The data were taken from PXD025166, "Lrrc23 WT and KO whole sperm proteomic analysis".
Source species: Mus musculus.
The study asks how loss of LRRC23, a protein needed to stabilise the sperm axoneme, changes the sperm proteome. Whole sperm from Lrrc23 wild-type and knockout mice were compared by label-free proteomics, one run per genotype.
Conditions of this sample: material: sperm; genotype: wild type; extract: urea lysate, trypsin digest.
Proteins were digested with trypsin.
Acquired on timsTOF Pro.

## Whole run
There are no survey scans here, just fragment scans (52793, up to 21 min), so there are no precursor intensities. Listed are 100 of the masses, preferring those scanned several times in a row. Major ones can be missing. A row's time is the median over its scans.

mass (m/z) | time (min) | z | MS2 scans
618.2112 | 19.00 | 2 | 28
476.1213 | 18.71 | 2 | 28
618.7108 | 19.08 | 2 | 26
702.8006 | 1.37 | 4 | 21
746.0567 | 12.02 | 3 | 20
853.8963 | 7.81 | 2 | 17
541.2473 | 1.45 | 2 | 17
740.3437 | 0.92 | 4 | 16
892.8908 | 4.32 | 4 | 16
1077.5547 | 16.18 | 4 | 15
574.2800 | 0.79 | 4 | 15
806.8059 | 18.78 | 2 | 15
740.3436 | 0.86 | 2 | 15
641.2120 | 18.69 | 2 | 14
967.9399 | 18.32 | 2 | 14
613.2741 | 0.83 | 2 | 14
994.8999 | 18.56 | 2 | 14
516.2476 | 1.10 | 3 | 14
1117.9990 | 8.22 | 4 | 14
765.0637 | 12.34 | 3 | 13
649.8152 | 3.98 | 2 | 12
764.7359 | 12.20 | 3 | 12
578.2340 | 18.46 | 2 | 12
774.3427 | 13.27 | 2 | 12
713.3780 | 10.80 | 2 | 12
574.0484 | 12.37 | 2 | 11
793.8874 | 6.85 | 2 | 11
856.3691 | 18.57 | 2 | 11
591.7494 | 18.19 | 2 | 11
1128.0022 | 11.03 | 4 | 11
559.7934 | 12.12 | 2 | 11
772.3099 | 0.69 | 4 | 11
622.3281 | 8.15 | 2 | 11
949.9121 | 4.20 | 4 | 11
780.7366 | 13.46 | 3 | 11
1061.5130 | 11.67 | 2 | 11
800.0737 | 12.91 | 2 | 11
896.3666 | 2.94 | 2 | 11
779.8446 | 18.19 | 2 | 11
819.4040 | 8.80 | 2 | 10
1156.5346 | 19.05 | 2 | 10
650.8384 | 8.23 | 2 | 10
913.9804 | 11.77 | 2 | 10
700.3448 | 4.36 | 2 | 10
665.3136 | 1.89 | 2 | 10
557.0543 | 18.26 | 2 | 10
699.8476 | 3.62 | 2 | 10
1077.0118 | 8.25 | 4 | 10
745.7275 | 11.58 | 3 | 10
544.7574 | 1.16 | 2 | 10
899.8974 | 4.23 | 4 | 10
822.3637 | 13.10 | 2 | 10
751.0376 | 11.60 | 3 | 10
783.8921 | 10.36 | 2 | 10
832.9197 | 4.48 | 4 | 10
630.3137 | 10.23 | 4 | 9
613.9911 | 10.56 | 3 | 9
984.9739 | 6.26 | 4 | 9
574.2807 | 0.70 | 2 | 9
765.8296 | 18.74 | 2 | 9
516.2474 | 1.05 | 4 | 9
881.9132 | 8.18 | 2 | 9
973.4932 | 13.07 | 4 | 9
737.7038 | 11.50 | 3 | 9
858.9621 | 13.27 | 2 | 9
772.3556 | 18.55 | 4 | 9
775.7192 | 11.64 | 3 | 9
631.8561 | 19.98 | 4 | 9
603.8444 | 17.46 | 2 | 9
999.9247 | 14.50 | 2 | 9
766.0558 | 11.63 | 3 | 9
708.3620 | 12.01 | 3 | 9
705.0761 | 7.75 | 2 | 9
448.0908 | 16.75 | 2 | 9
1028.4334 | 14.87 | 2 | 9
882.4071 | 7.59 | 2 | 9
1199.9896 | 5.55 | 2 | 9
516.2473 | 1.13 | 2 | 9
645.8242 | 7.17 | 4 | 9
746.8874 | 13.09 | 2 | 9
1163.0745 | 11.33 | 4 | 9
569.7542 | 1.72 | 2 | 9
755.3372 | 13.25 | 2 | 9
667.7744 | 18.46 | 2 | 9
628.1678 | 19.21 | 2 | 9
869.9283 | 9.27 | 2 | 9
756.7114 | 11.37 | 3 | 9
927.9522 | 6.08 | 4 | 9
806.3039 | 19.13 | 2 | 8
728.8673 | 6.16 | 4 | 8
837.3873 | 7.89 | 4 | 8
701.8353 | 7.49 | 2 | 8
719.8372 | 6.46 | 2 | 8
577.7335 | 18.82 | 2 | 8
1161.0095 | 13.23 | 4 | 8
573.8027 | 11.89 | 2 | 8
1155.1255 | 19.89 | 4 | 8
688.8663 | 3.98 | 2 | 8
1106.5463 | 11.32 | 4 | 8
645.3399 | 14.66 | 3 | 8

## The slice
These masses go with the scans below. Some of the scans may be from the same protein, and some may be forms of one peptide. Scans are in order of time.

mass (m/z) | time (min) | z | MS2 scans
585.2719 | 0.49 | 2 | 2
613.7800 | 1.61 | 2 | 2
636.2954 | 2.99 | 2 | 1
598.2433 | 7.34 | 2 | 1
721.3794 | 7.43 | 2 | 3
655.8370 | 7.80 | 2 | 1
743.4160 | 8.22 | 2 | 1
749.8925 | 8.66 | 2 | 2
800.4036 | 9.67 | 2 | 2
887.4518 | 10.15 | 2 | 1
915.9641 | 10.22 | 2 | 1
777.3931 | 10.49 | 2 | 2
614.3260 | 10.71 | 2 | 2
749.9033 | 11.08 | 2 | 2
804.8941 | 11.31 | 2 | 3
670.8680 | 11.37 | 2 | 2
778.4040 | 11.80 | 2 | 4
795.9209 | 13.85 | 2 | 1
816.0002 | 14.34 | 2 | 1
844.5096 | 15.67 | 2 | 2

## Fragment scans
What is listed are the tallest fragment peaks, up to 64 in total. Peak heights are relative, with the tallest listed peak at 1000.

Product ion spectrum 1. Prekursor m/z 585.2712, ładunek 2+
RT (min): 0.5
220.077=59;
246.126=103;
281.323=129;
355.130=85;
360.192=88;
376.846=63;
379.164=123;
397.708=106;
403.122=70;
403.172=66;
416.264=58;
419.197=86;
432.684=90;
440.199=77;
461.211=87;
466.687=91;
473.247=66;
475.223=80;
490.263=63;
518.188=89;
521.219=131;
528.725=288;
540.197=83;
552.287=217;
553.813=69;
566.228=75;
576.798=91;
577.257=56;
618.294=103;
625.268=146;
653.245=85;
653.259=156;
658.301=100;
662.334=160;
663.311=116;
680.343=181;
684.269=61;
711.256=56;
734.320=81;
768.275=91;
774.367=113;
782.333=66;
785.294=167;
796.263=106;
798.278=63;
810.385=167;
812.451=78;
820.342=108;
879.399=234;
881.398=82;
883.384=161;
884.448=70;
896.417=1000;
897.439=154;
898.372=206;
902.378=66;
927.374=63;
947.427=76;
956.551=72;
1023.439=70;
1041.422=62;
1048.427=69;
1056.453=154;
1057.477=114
Matched peaks:
552.287 → y5
680.343 → y6
896.417 → y8
1056.453 → y9
528.725 → y9^2
1023.439 → b9
663.311 → y6-NH3
879.399 → y8-NH3
440.199 → y8-NH3^2
246.126 → a2
Peptide matches:
1. LC(+57.02)SEQGNHPK	secure
Source protein: Myosin-11 (Myh11, O08638)

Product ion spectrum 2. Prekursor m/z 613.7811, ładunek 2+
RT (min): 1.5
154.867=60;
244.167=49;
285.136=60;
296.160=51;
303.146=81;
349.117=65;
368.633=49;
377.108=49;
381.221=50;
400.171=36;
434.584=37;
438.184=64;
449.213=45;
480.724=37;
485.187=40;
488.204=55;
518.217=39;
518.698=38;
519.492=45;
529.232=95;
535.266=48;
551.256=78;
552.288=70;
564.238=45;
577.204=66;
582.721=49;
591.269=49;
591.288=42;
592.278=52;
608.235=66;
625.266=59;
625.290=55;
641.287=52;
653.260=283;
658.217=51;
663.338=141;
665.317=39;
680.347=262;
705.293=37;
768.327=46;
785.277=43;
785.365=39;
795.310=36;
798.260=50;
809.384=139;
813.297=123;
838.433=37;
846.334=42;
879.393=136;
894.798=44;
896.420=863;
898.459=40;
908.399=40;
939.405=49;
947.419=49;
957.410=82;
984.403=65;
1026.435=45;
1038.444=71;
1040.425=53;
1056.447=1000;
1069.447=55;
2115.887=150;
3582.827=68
Compared with scan 1, this peptide measures about 57.02 Da heavier. The peaks in common include that scan's y5, y6, y8 and y9.
Matched peaks:
244.167 → y2
381.221 → y3
552.288 → y5
680.347 → y6
809.384 → y7
896.420 → y8
1056.447 → y9
846.334 → b7
535.266 → y5-NH3
879.393 → y8-NH3
1038.444 → y9-H2O
400.171 → b3-H2O
303.146 → a2
Peptide matches:
1. (+57.02)-LC(+57.02)SEQGNHPK	favoured
Source protein: Myosin-11 (Myh11, O08638), if the peptide is right

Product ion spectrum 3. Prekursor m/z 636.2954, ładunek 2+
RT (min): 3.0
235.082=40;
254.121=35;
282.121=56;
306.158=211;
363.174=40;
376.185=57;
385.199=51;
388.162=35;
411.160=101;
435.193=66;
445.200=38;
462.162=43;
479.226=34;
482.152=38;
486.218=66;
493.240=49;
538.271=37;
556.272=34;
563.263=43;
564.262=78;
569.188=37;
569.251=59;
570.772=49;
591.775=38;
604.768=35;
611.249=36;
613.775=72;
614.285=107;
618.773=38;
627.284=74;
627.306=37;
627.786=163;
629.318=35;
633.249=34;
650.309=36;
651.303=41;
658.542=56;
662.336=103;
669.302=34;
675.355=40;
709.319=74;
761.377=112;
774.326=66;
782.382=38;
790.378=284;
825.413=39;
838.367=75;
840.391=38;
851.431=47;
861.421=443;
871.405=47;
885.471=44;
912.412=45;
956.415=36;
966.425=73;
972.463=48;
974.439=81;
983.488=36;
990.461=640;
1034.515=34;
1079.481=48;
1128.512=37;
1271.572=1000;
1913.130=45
Matched peaks:
306.158 → y2
563.263 → y4
662.336 → y5
790.378 → y6
861.421 → y7
990.461 → y8
564.262 → y9^2
282.121 → b2
411.160 → b3
709.319 → b6
966.425 → b8
972.463 → y8-H2O
254.121 → a2
627.284 → prec-H2O^2
627.786 → prec-NH3^2
1271.572 → prec
Peptide matches:
1. (+57.02)-SHEAQVQEMR	favoured
Source protein: Myosin-11 (Myh11, O08638), if the peptide is right

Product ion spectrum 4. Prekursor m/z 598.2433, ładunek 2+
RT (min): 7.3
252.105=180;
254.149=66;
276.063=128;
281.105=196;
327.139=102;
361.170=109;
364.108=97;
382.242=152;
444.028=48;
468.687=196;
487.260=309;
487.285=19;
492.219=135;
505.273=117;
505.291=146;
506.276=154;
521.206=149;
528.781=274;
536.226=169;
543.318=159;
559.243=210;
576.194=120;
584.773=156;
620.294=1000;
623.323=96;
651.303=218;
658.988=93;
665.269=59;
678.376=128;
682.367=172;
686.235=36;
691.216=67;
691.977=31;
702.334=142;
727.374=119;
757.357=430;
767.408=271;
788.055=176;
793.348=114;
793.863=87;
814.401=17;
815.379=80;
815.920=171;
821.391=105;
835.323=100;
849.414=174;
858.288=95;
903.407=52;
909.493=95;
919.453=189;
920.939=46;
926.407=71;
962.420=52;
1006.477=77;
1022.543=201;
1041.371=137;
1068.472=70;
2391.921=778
Matched peaks:
505.273 → y5
620.294 → y6
757.357 → y7
276.063 → b2
576.194 → b4
691.216 → b5
487.260 → y5-H2O
903.407 → y8-NH3
Peptide matches:
1. DC(+57.02)YHDTTAGR	favoured
Source protein: Piwi-like protein 1 (Piwil1, Q9JMB7), if the peptide is right

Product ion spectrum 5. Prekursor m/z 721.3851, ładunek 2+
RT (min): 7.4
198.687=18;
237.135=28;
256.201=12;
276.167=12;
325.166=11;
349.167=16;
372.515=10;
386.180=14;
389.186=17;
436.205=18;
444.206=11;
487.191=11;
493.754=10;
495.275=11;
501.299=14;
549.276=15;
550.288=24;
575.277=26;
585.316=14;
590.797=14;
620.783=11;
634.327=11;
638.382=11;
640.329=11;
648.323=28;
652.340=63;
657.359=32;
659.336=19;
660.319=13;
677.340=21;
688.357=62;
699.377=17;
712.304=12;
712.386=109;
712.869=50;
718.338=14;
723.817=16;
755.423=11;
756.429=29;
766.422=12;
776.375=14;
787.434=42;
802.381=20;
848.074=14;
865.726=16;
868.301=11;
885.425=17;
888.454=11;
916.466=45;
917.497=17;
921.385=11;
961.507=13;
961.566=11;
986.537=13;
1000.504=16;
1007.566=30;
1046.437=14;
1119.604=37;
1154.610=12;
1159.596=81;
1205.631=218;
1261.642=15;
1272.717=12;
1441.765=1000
Matched peaks:
349.167 → y3
436.205 → y4
549.276 → y5
677.340 → y6
1205.631 → y11
237.135 → b2
652.340 → b6
648.323 → b12^2
659.336 → y6-H2O
660.319 → y6-NH3
634.327 → b6-H2O
495.275 → b9-NH3^2
712.386 → prec-H2O^2
712.869 → prec-NH3^2
1441.765 → prec
444.206 → QLSD internal
Peptide matches:
1. HVSTLNIQLSDSK	secure
Source protein: Myosin-11 (Myh11, O08638)

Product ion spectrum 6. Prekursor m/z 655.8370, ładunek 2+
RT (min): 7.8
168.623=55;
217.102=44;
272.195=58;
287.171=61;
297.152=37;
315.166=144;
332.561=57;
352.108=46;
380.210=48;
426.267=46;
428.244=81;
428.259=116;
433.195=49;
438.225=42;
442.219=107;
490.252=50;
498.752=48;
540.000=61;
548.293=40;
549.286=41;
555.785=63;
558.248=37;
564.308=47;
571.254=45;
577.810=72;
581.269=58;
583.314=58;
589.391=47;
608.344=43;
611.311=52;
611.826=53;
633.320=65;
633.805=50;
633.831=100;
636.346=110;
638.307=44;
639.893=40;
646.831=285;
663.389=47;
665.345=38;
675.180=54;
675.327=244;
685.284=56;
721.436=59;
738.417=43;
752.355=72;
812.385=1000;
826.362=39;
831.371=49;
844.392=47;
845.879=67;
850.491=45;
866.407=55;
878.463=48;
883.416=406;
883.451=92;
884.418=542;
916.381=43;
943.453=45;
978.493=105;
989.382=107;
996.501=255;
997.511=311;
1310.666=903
Matched peaks:
433.195 → y3
675.327 → y5
812.385 → y6
883.416 → y7
442.219 → y7^2
996.501 → y8
498.752 → y8^2
548.293 → y9^2
315.166 → b3
428.244 → b4
636.346 → b6
878.463 → b8
866.407 → y7-NH3
978.493 → y8-H2O
490.252 → y8-NH3^2
297.152 → b3-H2O
287.171 → a3
608.344 → a6
646.831 → prec-H2O^2
1310.666 → prec
997.511 → y8 M+1
Peptide matches:
1. (+57.02)-TGVLAHLEEER	uncertain
Source protein: Myosin-11 (Myh11, O08638), if the peptide is right

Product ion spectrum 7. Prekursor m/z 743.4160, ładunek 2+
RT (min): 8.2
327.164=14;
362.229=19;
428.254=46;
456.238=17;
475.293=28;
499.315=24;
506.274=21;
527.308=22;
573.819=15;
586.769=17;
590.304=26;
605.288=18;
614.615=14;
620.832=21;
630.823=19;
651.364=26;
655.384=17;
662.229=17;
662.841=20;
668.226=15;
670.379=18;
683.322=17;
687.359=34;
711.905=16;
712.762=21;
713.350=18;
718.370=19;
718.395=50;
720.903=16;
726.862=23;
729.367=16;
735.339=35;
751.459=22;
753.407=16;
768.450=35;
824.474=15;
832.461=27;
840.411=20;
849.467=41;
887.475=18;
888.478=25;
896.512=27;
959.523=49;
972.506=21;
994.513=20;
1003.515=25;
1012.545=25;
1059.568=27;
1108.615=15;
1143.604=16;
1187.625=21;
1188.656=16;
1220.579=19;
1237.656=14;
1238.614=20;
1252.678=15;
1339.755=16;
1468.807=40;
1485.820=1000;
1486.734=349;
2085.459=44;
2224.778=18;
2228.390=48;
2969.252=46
Matched peaks:
475.293 → y4
590.304 → y5
718.370 → y6
959.523 → y8
1187.625 → y10
428.254 → b3
655.384 → b5
768.450 → b6
896.512 → b7
506.274 → b8^2
1252.678 → b10
994.513 → b8-NH3
1485.820 → prec
Peptide matches:
1. K(+57.02)LEVQLQDLQSK	outside chance
2. (+57.02)-KLEVQLQDLQSK	outside chance
Same sequence; the site is what is uncertain.
Source protein: Myosin-11 (Myh11, O08638), if the peptide is right

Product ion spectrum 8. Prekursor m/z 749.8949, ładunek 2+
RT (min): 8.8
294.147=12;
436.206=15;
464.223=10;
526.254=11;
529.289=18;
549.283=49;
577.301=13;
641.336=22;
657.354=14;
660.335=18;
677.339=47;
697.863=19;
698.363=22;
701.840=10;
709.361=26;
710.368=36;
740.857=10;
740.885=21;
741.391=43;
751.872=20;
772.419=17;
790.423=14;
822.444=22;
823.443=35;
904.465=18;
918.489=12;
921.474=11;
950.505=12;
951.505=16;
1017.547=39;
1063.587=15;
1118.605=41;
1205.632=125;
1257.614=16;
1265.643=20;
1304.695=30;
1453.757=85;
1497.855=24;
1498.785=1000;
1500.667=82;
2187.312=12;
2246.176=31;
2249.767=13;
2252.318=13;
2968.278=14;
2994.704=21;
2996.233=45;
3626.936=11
Against scan 5, this peptide measures about 57.02 Da heavier. Shared peaks include that scan's y4, y5, y6 and y11. Moved by the same mass: that scan's b6 to 709.361.
Matched peaks:
436.206 → y4
549.283 → y5
677.339 → y6
790.423 → y7
904.465 → y8
1017.547 → y9
1118.605 → y10
1205.632 → y11
1304.695 → y12
709.361 → b6
822.444 → b7
950.505 → b8
1063.587 → b9
1265.643 → b11
772.419 → y7-H2O
464.223 → b4-H2O
577.301 → b5-H2O
740.885 → prec-H2O^2
741.391 → prec-NH3^2
1498.785 → prec
Peptide matches:
1. (+57.02)-HVSTLNIQLSDSK	probable
2. H(+57.02)VSTLNIQLSDSK	outside chance
Same sequence; the site is what is uncertain.
Source protein: Myosin-11 (Myh11, O08638)

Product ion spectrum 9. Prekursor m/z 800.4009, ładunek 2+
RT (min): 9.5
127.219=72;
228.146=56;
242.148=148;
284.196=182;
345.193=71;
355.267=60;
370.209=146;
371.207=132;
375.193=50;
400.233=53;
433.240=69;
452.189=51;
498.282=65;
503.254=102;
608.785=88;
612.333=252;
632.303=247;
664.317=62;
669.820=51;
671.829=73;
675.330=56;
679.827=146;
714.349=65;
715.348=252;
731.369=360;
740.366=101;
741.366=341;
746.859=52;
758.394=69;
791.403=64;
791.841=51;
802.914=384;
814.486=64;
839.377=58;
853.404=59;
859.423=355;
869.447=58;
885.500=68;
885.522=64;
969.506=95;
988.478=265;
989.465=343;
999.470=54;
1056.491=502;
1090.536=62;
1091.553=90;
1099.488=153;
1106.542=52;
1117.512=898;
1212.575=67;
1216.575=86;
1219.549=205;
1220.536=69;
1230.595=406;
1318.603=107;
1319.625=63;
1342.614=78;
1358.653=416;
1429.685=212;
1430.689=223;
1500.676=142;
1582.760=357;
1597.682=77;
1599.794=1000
Matched peaks:
375.193 → y3
503.254 → y4
632.303 → y5
731.369 → y6
859.423 → y7
988.478 → y8
1117.512 → y9
1230.595 → y10
1358.653 → y11
679.827 → y11^2
1429.685 → y12
715.348 → y12^2
242.148 → b2
370.209 → b3
612.333 → b5
741.366 → b6
869.447 → b7
228.146 → y2-H2O
714.349 → y6-NH3
1099.488 → y9-H2O
1212.575 → y10-H2O
791.403 → prec-H2O^2
1599.794 → prec
1430.689 → y12 M+1
Peptide matches:
1. (+57.02)-IAQLEEQVEQEAR	probable
Source protein: Myosin-11 (Myh11, O08638)

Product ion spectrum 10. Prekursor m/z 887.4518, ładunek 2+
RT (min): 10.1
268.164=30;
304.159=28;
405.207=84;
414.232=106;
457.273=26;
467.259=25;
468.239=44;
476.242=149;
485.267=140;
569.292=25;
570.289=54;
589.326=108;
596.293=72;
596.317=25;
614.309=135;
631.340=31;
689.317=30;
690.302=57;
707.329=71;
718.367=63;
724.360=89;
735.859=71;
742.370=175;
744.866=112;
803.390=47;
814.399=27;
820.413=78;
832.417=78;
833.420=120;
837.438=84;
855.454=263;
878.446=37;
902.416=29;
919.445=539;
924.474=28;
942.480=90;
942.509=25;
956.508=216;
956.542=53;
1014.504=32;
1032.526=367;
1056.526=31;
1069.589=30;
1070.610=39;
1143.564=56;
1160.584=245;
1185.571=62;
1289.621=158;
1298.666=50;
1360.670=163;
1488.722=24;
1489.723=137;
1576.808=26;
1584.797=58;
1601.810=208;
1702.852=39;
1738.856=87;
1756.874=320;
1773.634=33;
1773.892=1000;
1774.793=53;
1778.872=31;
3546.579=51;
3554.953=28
Matched peaks:
304.159 → y2
405.207 → y3
476.242 → y4
589.326 → y5
718.367 → y6
832.417 → y7
919.445 → y8
1032.526 → y9
1160.584 → y10
1289.621 → y11
1360.670 → y12
1488.722 → y13
744.866 → y13^2
1601.810 → y14
1702.852 → y15
414.232 → b4
485.267 → b5
614.309 → b6
742.370 → b7
855.454 → b8
942.480 → b9
1056.526 → b10
1185.571 → b11
1298.666 → b12
814.399 → y7-H2O
902.416 → y8-NH3
1014.504 → y9-H2O
1143.564 → y10-NH3
735.859 → y13-H2O^2
1584.797 → y14-NH3
268.164 → b3-H2O
467.259 → b5-H2O
468.239 → b5-NH3
596.293 → b6-H2O
724.360 → b7-H2O
837.438 → b8-H2O
924.474 → b9-H2O
457.273 → a5
878.446 → prec-H2O^2
1773.892 → prec
Peptide matches:
1. ATLQAEQLSNELATER	secure
Source protein: Myosin-11 (Myh11, O08638)

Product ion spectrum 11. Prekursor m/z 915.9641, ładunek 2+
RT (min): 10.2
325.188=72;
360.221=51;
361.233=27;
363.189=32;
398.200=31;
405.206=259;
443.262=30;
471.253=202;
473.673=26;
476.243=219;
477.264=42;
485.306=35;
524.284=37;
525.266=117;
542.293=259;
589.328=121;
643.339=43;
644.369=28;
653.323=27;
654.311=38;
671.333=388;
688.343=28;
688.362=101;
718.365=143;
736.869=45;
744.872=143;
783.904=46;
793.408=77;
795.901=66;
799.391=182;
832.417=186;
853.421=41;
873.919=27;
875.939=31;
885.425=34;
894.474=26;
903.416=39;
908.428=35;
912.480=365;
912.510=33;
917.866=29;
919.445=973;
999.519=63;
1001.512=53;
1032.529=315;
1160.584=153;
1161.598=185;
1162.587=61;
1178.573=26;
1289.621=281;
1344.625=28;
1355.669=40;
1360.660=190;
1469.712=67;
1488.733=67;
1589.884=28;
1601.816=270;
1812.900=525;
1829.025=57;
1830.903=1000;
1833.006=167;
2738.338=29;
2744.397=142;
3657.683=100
Relative to scan 10, the neutral mass is about 57.02 Da heavier. The peaks in common include that scan's y8, y9, y10, y11, y12, y13, y13^2 and y14. Shifted by that mass: that scan's b4 to 471.253, b5 to 542.293, b6 to 671.333, b7 to 799.391, b8 to 912.480.
Matched peaks:
405.206 → y3
476.243 → y4
589.328 → y5
718.365 → y6
832.417 → y7
919.445 → y8
1032.529 → y9
1160.584 → y10
1289.621 → y11
1360.660 → y12
1488.733 → y13
744.872 → y13^2
1601.816 → y14
471.253 → b4
542.293 → b5
671.333 → b6
799.391 → b7
912.480 → b8
999.519 → b9
1355.669 → b12
325.188 → b3-H2O
524.284 → b5-H2O
525.266 → b5-NH3
653.323 → b6-H2O
654.311 → b6-NH3
894.474 → b8-H2O
443.262 → a4
643.339 → a6
1830.903 → prec
Peptide matches:
1. (+57.02)-ATLQAEQLSNELATER	favoured
Source protein: Myosin-11 (Myh11, O08638), if the peptide is right

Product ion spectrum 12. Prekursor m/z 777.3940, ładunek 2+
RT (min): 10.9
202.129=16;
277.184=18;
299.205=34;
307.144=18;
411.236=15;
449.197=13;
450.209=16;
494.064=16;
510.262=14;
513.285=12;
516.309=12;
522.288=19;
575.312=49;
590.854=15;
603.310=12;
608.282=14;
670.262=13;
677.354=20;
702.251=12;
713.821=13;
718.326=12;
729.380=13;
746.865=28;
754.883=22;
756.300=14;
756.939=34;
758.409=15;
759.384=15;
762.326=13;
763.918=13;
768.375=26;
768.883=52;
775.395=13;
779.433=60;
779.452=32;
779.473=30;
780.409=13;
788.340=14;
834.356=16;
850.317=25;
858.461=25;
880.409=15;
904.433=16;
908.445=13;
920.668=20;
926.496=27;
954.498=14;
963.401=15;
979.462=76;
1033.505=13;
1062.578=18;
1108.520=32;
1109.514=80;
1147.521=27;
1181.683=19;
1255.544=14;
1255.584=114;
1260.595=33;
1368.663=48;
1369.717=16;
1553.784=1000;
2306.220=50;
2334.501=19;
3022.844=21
Matched peaks:
522.288 → y4
908.445 → y7
979.462 → y8
1108.520 → y9
1255.584 → y10
1368.663 → y11
299.205 → b2
575.312 → b4
775.395 → b6
904.433 → b7
1147.521 → b9
1260.595 → b10
768.375 → prec-H2O^2
768.883 → prec-NH3^2
1553.784 → prec
Peptide matches:
1. (+57.02)-KLFEAEEQDLFK	uncertain
2. K(+57.02)LFEAEEQDLFK	uncertain
Same sequence; the site is what is uncertain.
Source protein: EH domain-containing protein 1 (Ehd1, Q9WVK4)

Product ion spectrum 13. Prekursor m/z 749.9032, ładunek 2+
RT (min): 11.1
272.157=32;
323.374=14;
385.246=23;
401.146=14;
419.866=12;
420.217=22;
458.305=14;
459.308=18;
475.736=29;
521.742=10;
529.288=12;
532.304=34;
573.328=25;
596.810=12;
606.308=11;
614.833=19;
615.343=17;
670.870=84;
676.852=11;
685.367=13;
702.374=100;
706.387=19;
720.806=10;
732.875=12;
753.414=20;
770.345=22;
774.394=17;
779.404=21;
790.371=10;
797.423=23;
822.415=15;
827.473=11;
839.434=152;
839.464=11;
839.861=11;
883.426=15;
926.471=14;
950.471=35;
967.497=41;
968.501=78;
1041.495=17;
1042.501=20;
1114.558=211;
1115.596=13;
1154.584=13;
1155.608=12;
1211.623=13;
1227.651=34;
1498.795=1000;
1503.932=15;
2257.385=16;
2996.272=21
Matched peaks:
458.305 → y4
573.328 → y5
702.374 → y6
839.434 → y7
420.217 → y7^2
967.497 → y8
1114.558 → y9
1227.651 → y10
670.870 → y11^2
706.387 → y12^2
272.157 → b3
385.246 → b4
532.304 → b5
797.423 → b7
926.471 → b8
1041.495 → b9
1154.584 → b10
822.415 → y7-NH3
950.471 → y8-NH3
475.736 → y8-NH3^2
1498.795 → prec
1042.501 → b9 M+1
Peptide matches:
1. SALLFQHEDLIGR	secure
Source protein: Piwi-like protein 1 (Piwil1, Q9JMB7)

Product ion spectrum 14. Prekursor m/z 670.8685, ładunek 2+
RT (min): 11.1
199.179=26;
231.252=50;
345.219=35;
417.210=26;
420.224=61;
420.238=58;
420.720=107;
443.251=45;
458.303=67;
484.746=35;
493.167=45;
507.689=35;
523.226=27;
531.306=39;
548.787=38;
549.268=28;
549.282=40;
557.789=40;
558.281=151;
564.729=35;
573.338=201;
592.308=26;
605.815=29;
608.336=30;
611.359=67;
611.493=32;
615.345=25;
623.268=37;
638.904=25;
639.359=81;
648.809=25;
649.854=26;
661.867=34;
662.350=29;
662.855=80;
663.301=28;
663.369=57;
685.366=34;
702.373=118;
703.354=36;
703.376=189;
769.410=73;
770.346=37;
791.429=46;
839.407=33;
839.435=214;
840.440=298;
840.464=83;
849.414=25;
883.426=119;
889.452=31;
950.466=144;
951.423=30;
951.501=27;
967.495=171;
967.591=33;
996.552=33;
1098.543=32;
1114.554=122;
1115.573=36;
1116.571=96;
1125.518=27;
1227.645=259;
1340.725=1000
Compared with scan 13, the neutral mass is about 158.07 Da lighter. Shared peaks include that scan's y4, y5, y6, y7, y7^2, y8, y9 and y10. Shifted by that mass: scan 13's b7 to 639.359 (b5 here), b9 to 883.426 (b7 here).
Matched peaks:
345.219 → y3
458.303 → y4
573.338 → y5
702.373 → y6
839.435 → y7
420.224 → y7^2
967.495 → y8
1114.554 → y9
557.789 → y9^2
1227.645 → y10
639.359 → b5
883.426 → b7
950.466 → y8-NH3
548.787 → y9-H2O^2
549.268 → y9-NH3^2
605.815 → y10-NH3^2
199.179 → a2
661.867 → prec-H2O^2
662.350 → prec-NH3^2
1340.725 → prec
Peptide matches:
1. LLFQHEDLIGR	secure
Source protein: Piwi-like protein 1 (Piwil1, Q9JMB7)

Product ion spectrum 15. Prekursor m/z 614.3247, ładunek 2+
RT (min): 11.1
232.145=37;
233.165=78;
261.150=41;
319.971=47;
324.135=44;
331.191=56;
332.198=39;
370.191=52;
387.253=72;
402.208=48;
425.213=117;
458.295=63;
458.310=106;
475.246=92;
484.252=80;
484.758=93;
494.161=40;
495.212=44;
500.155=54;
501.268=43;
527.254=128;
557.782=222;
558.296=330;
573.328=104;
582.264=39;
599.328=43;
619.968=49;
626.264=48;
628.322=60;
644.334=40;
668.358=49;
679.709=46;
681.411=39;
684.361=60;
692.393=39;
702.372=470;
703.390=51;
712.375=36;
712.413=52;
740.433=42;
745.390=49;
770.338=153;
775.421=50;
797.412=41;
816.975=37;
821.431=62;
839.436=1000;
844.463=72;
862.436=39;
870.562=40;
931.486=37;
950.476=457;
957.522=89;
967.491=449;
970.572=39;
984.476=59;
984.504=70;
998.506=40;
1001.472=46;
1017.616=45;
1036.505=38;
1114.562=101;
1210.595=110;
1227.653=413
Relative to scan 14, this peptide measures about 113.09 Da lighter. The peaks in common include that scan's y4, y5, y6, y7, y8, y9 and y9^2. Shifted by that mass: scan 14's b7 to 770.338 (b6 here).
Matched peaks:
458.310 → y4
573.328 → y5
702.372 → y6
839.436 → y7
967.491 → y8
484.252 → y8^2
1114.562 → y9
557.782 → y9^2
770.338 → b6
684.361 → y6-H2O
821.431 → y7-H2O
950.476 → y8-NH3
475.246 → y8-H2O^2
1036.505 → b9-NH3
233.165 → a2
484.758 → y8^2 M+1
Peptide matches:
1. LFQHEDLIGR	secure
Source protein: Piwi-like protein 1 (Piwil1, Q9JMB7)

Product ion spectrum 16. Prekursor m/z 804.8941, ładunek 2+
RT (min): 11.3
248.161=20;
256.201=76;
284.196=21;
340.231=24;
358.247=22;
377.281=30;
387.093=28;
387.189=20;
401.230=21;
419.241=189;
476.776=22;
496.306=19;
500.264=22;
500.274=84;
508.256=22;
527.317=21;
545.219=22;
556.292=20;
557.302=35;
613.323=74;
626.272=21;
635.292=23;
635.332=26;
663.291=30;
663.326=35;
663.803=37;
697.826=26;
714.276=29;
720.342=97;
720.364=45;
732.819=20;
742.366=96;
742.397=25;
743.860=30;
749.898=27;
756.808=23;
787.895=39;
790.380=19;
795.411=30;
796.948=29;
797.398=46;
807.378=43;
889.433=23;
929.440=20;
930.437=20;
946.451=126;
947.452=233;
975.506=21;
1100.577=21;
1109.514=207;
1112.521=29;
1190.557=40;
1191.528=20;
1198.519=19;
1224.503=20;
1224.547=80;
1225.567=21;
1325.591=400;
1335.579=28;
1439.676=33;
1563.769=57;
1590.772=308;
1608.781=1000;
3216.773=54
Matched peaks:
419.241 → y3
556.292 → y4
613.323 → y5
742.366 → y6
889.433 → y7
946.451 → y8
1109.514 → y9
1224.547 → y10
1325.591 → y11
663.291 → y11^2
284.196 → b2
500.274 → b4
663.326 → b5
720.364 → b6
1190.557 → b10
401.230 → y3-H2O
929.440 → y8-NH3
635.292 → b11-H2O^2
256.201 → a2
1608.781 → prec
930.437 → y8-NH3 M+1
Peptide matches:
1. (+57.02)-ILTDYGFEGHPFR	favoured
Source protein: NADH dehydrogenase [ubiquinone] iron-sulfur protein 3, mitochondrial (Ndufs3, Q9DCT2), if the peptide is right

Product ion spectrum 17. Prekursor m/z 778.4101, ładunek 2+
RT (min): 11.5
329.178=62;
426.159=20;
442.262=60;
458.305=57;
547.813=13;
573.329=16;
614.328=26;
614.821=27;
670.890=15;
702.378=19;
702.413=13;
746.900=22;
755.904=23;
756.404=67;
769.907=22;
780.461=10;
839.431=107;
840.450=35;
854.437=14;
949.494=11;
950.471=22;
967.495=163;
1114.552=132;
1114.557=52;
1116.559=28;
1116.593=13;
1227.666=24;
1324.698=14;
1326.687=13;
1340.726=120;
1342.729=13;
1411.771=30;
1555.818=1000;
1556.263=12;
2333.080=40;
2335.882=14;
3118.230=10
Relative to scan 13, this peptide measures about 57.01 Da heavier. Shared peaks include scan 13's y4, y5, y6, y7, y8, y9 and y10. Moved by the same mass: scan 13's b3 to 329.178, b4 to 442.262, b7 to 854.437.
Matched peaks:
458.305 → y4
573.329 → y5
702.378 → y6
839.431 → y7
967.495 → y8
1114.557 → y9
1227.666 → y10
614.328 → y10^2
1340.726 → y11
1411.771 → y12
329.178 → b3
442.262 → b4
854.437 → b7
1324.698 → b11
949.494 → y8-H2O
950.471 → y8-NH3
769.907 → prec-NH3^2
1555.818 → prec
Peptide matches:
1. (+57.02)-SALLFQHEDLIGR	probable
Source protein: Piwi-like protein 1 (Piwil1, Q9JMB7)

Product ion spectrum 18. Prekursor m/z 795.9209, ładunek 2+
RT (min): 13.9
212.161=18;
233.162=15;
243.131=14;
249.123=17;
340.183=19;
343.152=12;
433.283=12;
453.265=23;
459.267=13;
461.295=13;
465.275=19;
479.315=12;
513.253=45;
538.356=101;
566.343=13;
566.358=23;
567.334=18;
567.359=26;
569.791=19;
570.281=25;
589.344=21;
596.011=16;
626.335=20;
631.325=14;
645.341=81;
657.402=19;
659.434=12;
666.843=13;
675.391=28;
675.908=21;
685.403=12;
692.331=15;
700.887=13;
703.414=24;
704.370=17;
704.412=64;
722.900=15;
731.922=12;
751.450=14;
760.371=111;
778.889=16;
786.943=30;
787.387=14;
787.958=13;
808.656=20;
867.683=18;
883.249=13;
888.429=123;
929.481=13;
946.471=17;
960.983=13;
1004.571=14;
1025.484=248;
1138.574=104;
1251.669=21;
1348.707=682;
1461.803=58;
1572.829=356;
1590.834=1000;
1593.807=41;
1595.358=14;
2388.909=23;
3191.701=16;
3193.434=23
Matched peaks:
459.267 → y4
645.341 → y5
760.371 → y6
888.429 → y7
1025.484 → y8
513.253 → y8^2
1138.574 → y9
569.791 → y9^2
1251.669 → y10
626.335 → y10^2
1348.707 → y11
1461.803 → y12
243.131 → b2
340.183 → b3
453.265 → b4
566.358 → b5
703.414 → b6
722.900 → y12-NH3^2
685.403 → b6-H2O
929.481 → b8-NH3
538.356 → a5
1590.834 → prec
589.344 → PILHQ internal
704.370 → PILHQD internal
Peptide matches:
1. ELPILHQDWLNGR	secure

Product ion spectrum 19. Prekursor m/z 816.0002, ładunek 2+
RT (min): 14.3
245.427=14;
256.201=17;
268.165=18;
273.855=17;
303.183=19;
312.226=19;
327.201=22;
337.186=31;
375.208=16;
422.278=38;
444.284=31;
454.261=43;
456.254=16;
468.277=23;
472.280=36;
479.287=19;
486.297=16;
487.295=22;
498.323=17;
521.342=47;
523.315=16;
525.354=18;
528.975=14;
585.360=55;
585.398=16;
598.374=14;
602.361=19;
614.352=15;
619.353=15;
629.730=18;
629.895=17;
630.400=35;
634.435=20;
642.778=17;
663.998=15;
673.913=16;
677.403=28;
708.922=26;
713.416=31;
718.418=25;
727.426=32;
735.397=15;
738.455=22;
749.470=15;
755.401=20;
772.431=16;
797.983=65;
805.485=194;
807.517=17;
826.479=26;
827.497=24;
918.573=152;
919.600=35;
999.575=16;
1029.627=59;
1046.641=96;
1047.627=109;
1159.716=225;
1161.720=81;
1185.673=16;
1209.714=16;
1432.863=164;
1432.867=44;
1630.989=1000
Matched peaks:
422.278 → y3
521.342 → y4
634.435 → y5
805.485 → y7
918.573 → y8
1046.641 → y9
1159.716 → y10
629.895 → y11^2
1432.863 → y13
472.280 → b5
585.360 → b6
713.416 → b7
1209.714 → b12
268.165 → b3-H2O
454.261 → b5-H2O
1630.989 → prec
327.201 → NIV internal
Peptide matches:
1. VVSSVLQLGNIVFKK	secure
Source protein: Myosin-11 (Myh11, O08638)

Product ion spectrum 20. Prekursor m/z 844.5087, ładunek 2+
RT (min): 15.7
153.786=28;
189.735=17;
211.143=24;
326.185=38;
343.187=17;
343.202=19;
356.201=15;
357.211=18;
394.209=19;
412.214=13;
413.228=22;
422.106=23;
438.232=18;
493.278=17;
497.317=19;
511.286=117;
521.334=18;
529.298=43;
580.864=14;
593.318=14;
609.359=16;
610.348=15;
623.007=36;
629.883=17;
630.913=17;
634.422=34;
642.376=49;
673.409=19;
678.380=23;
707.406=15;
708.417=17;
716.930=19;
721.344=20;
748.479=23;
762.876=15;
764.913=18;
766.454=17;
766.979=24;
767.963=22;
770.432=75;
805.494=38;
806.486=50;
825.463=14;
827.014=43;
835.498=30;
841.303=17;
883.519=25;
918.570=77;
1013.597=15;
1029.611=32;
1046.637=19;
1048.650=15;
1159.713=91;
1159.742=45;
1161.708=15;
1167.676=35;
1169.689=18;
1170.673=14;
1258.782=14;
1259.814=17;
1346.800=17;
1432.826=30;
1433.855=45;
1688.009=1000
Against scan 19, this peptide measures about 57.02 Da heavier. Shared peaks include scan 19's y4, y5, y7, y8, y9, y10 and y11^2. Moved by the same mass: scan 19's b5 to 529.298, b6 to 642.376, b7 to 770.432.
Matched peaks:
521.334 → y4
634.422 → y5
748.479 → y6
805.494 → y7
918.570 → y8
1046.637 → y9
1159.713 → y10
1258.782 → y11
629.883 → y11^2
673.409 → y12^2
1432.826 → y13
716.930 → y13^2
766.454 → y14^2
343.202 → b3
529.298 → b5
642.376 → b6
770.432 → b7
883.519 → b8
1167.676 → b11
1029.611 → y9-NH3
708.417 → y13-NH3^2
412.214 → b4-H2O
511.286 → b5-H2O
835.498 → prec-H2O^2
1688.009 → prec
Peptide matches:
1. (+57.02)-VVSSVLQLGNIVFKK	probable
Source protein: Myosin-11 (Myh11, O08638)

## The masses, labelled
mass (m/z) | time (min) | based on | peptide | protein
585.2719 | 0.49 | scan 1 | LC(+57.02)SEQGNHPK | Myh11
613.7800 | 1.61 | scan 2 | (+57.02)-LC(+57.02)SEQGNHPK (uncertain) | Myh11, if the peptide is right
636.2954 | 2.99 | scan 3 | (+57.02)-SHEAQVQEMR (uncertain) | Myh11, if the peptide is right
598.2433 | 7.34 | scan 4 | DC(+57.02)YHDTTAGR (uncertain) | Piwil1, if the peptide is right
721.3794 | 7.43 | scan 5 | HVSTLNIQLSDSK | Myh11
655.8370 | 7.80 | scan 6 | (+57.02)-TGVLAHLEEER (uncertain) | Myh11, if the peptide is right
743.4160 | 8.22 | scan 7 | K(+57.02)LEVQLQDLQSK (only a guess) | Myh11, if the peptide is right
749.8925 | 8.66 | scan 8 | (+57.02)-HVSTLNIQLSDSK (site uncertain) | Myh11
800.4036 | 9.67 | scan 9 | (+57.02)-IAQLEEQVEQEAR | Myh11
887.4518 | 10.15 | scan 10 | ATLQAEQLSNELATER | Myh11
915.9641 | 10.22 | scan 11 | (+57.02)-ATLQAEQLSNELATER (uncertain) | Myh11, if the peptide is right
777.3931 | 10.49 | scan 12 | (+57.02)-KLFEAEEQDLFK (site uncertain) | Ehd1
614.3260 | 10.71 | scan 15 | LFQHEDLIGR | Piwil1
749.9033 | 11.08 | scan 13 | SALLFQHEDLIGR | Piwil1
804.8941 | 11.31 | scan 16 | (+57.02)-ILTDYGFEGHPFR (uncertain) | Ndufs3, if the peptide is right
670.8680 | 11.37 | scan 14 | LLFQHEDLIGR | Piwil1
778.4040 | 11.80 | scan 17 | (+57.02)-SALLFQHEDLIGR | Piwil1
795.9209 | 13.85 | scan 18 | ELPILHQDWLNGR | -
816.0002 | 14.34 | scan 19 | VVSSVLQLGNIVFKK | Myh11
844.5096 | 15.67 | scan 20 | (+57.02)-VVSSVLQLGNIVFKK | Myh11

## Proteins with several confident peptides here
- Scans 1, 5, 8, 9, 10, 19 and 20: 5 peptides of Myosin-11 (Myh11, O08638). These scans cover residues 349-363, 553-562, 1365-1377, 1762-1777 and 1823-1835 of its 1972 residues. Scans 2, 3, 6, 7 and 11 may belong here too.
- Scans 13, 14, 15 and 17: 3 peptides of Piwi-like protein 1 (Piwil1, Q9JMB7). These scans cover residues 148-160 of its 862 residues. Scan 4 may belong here too.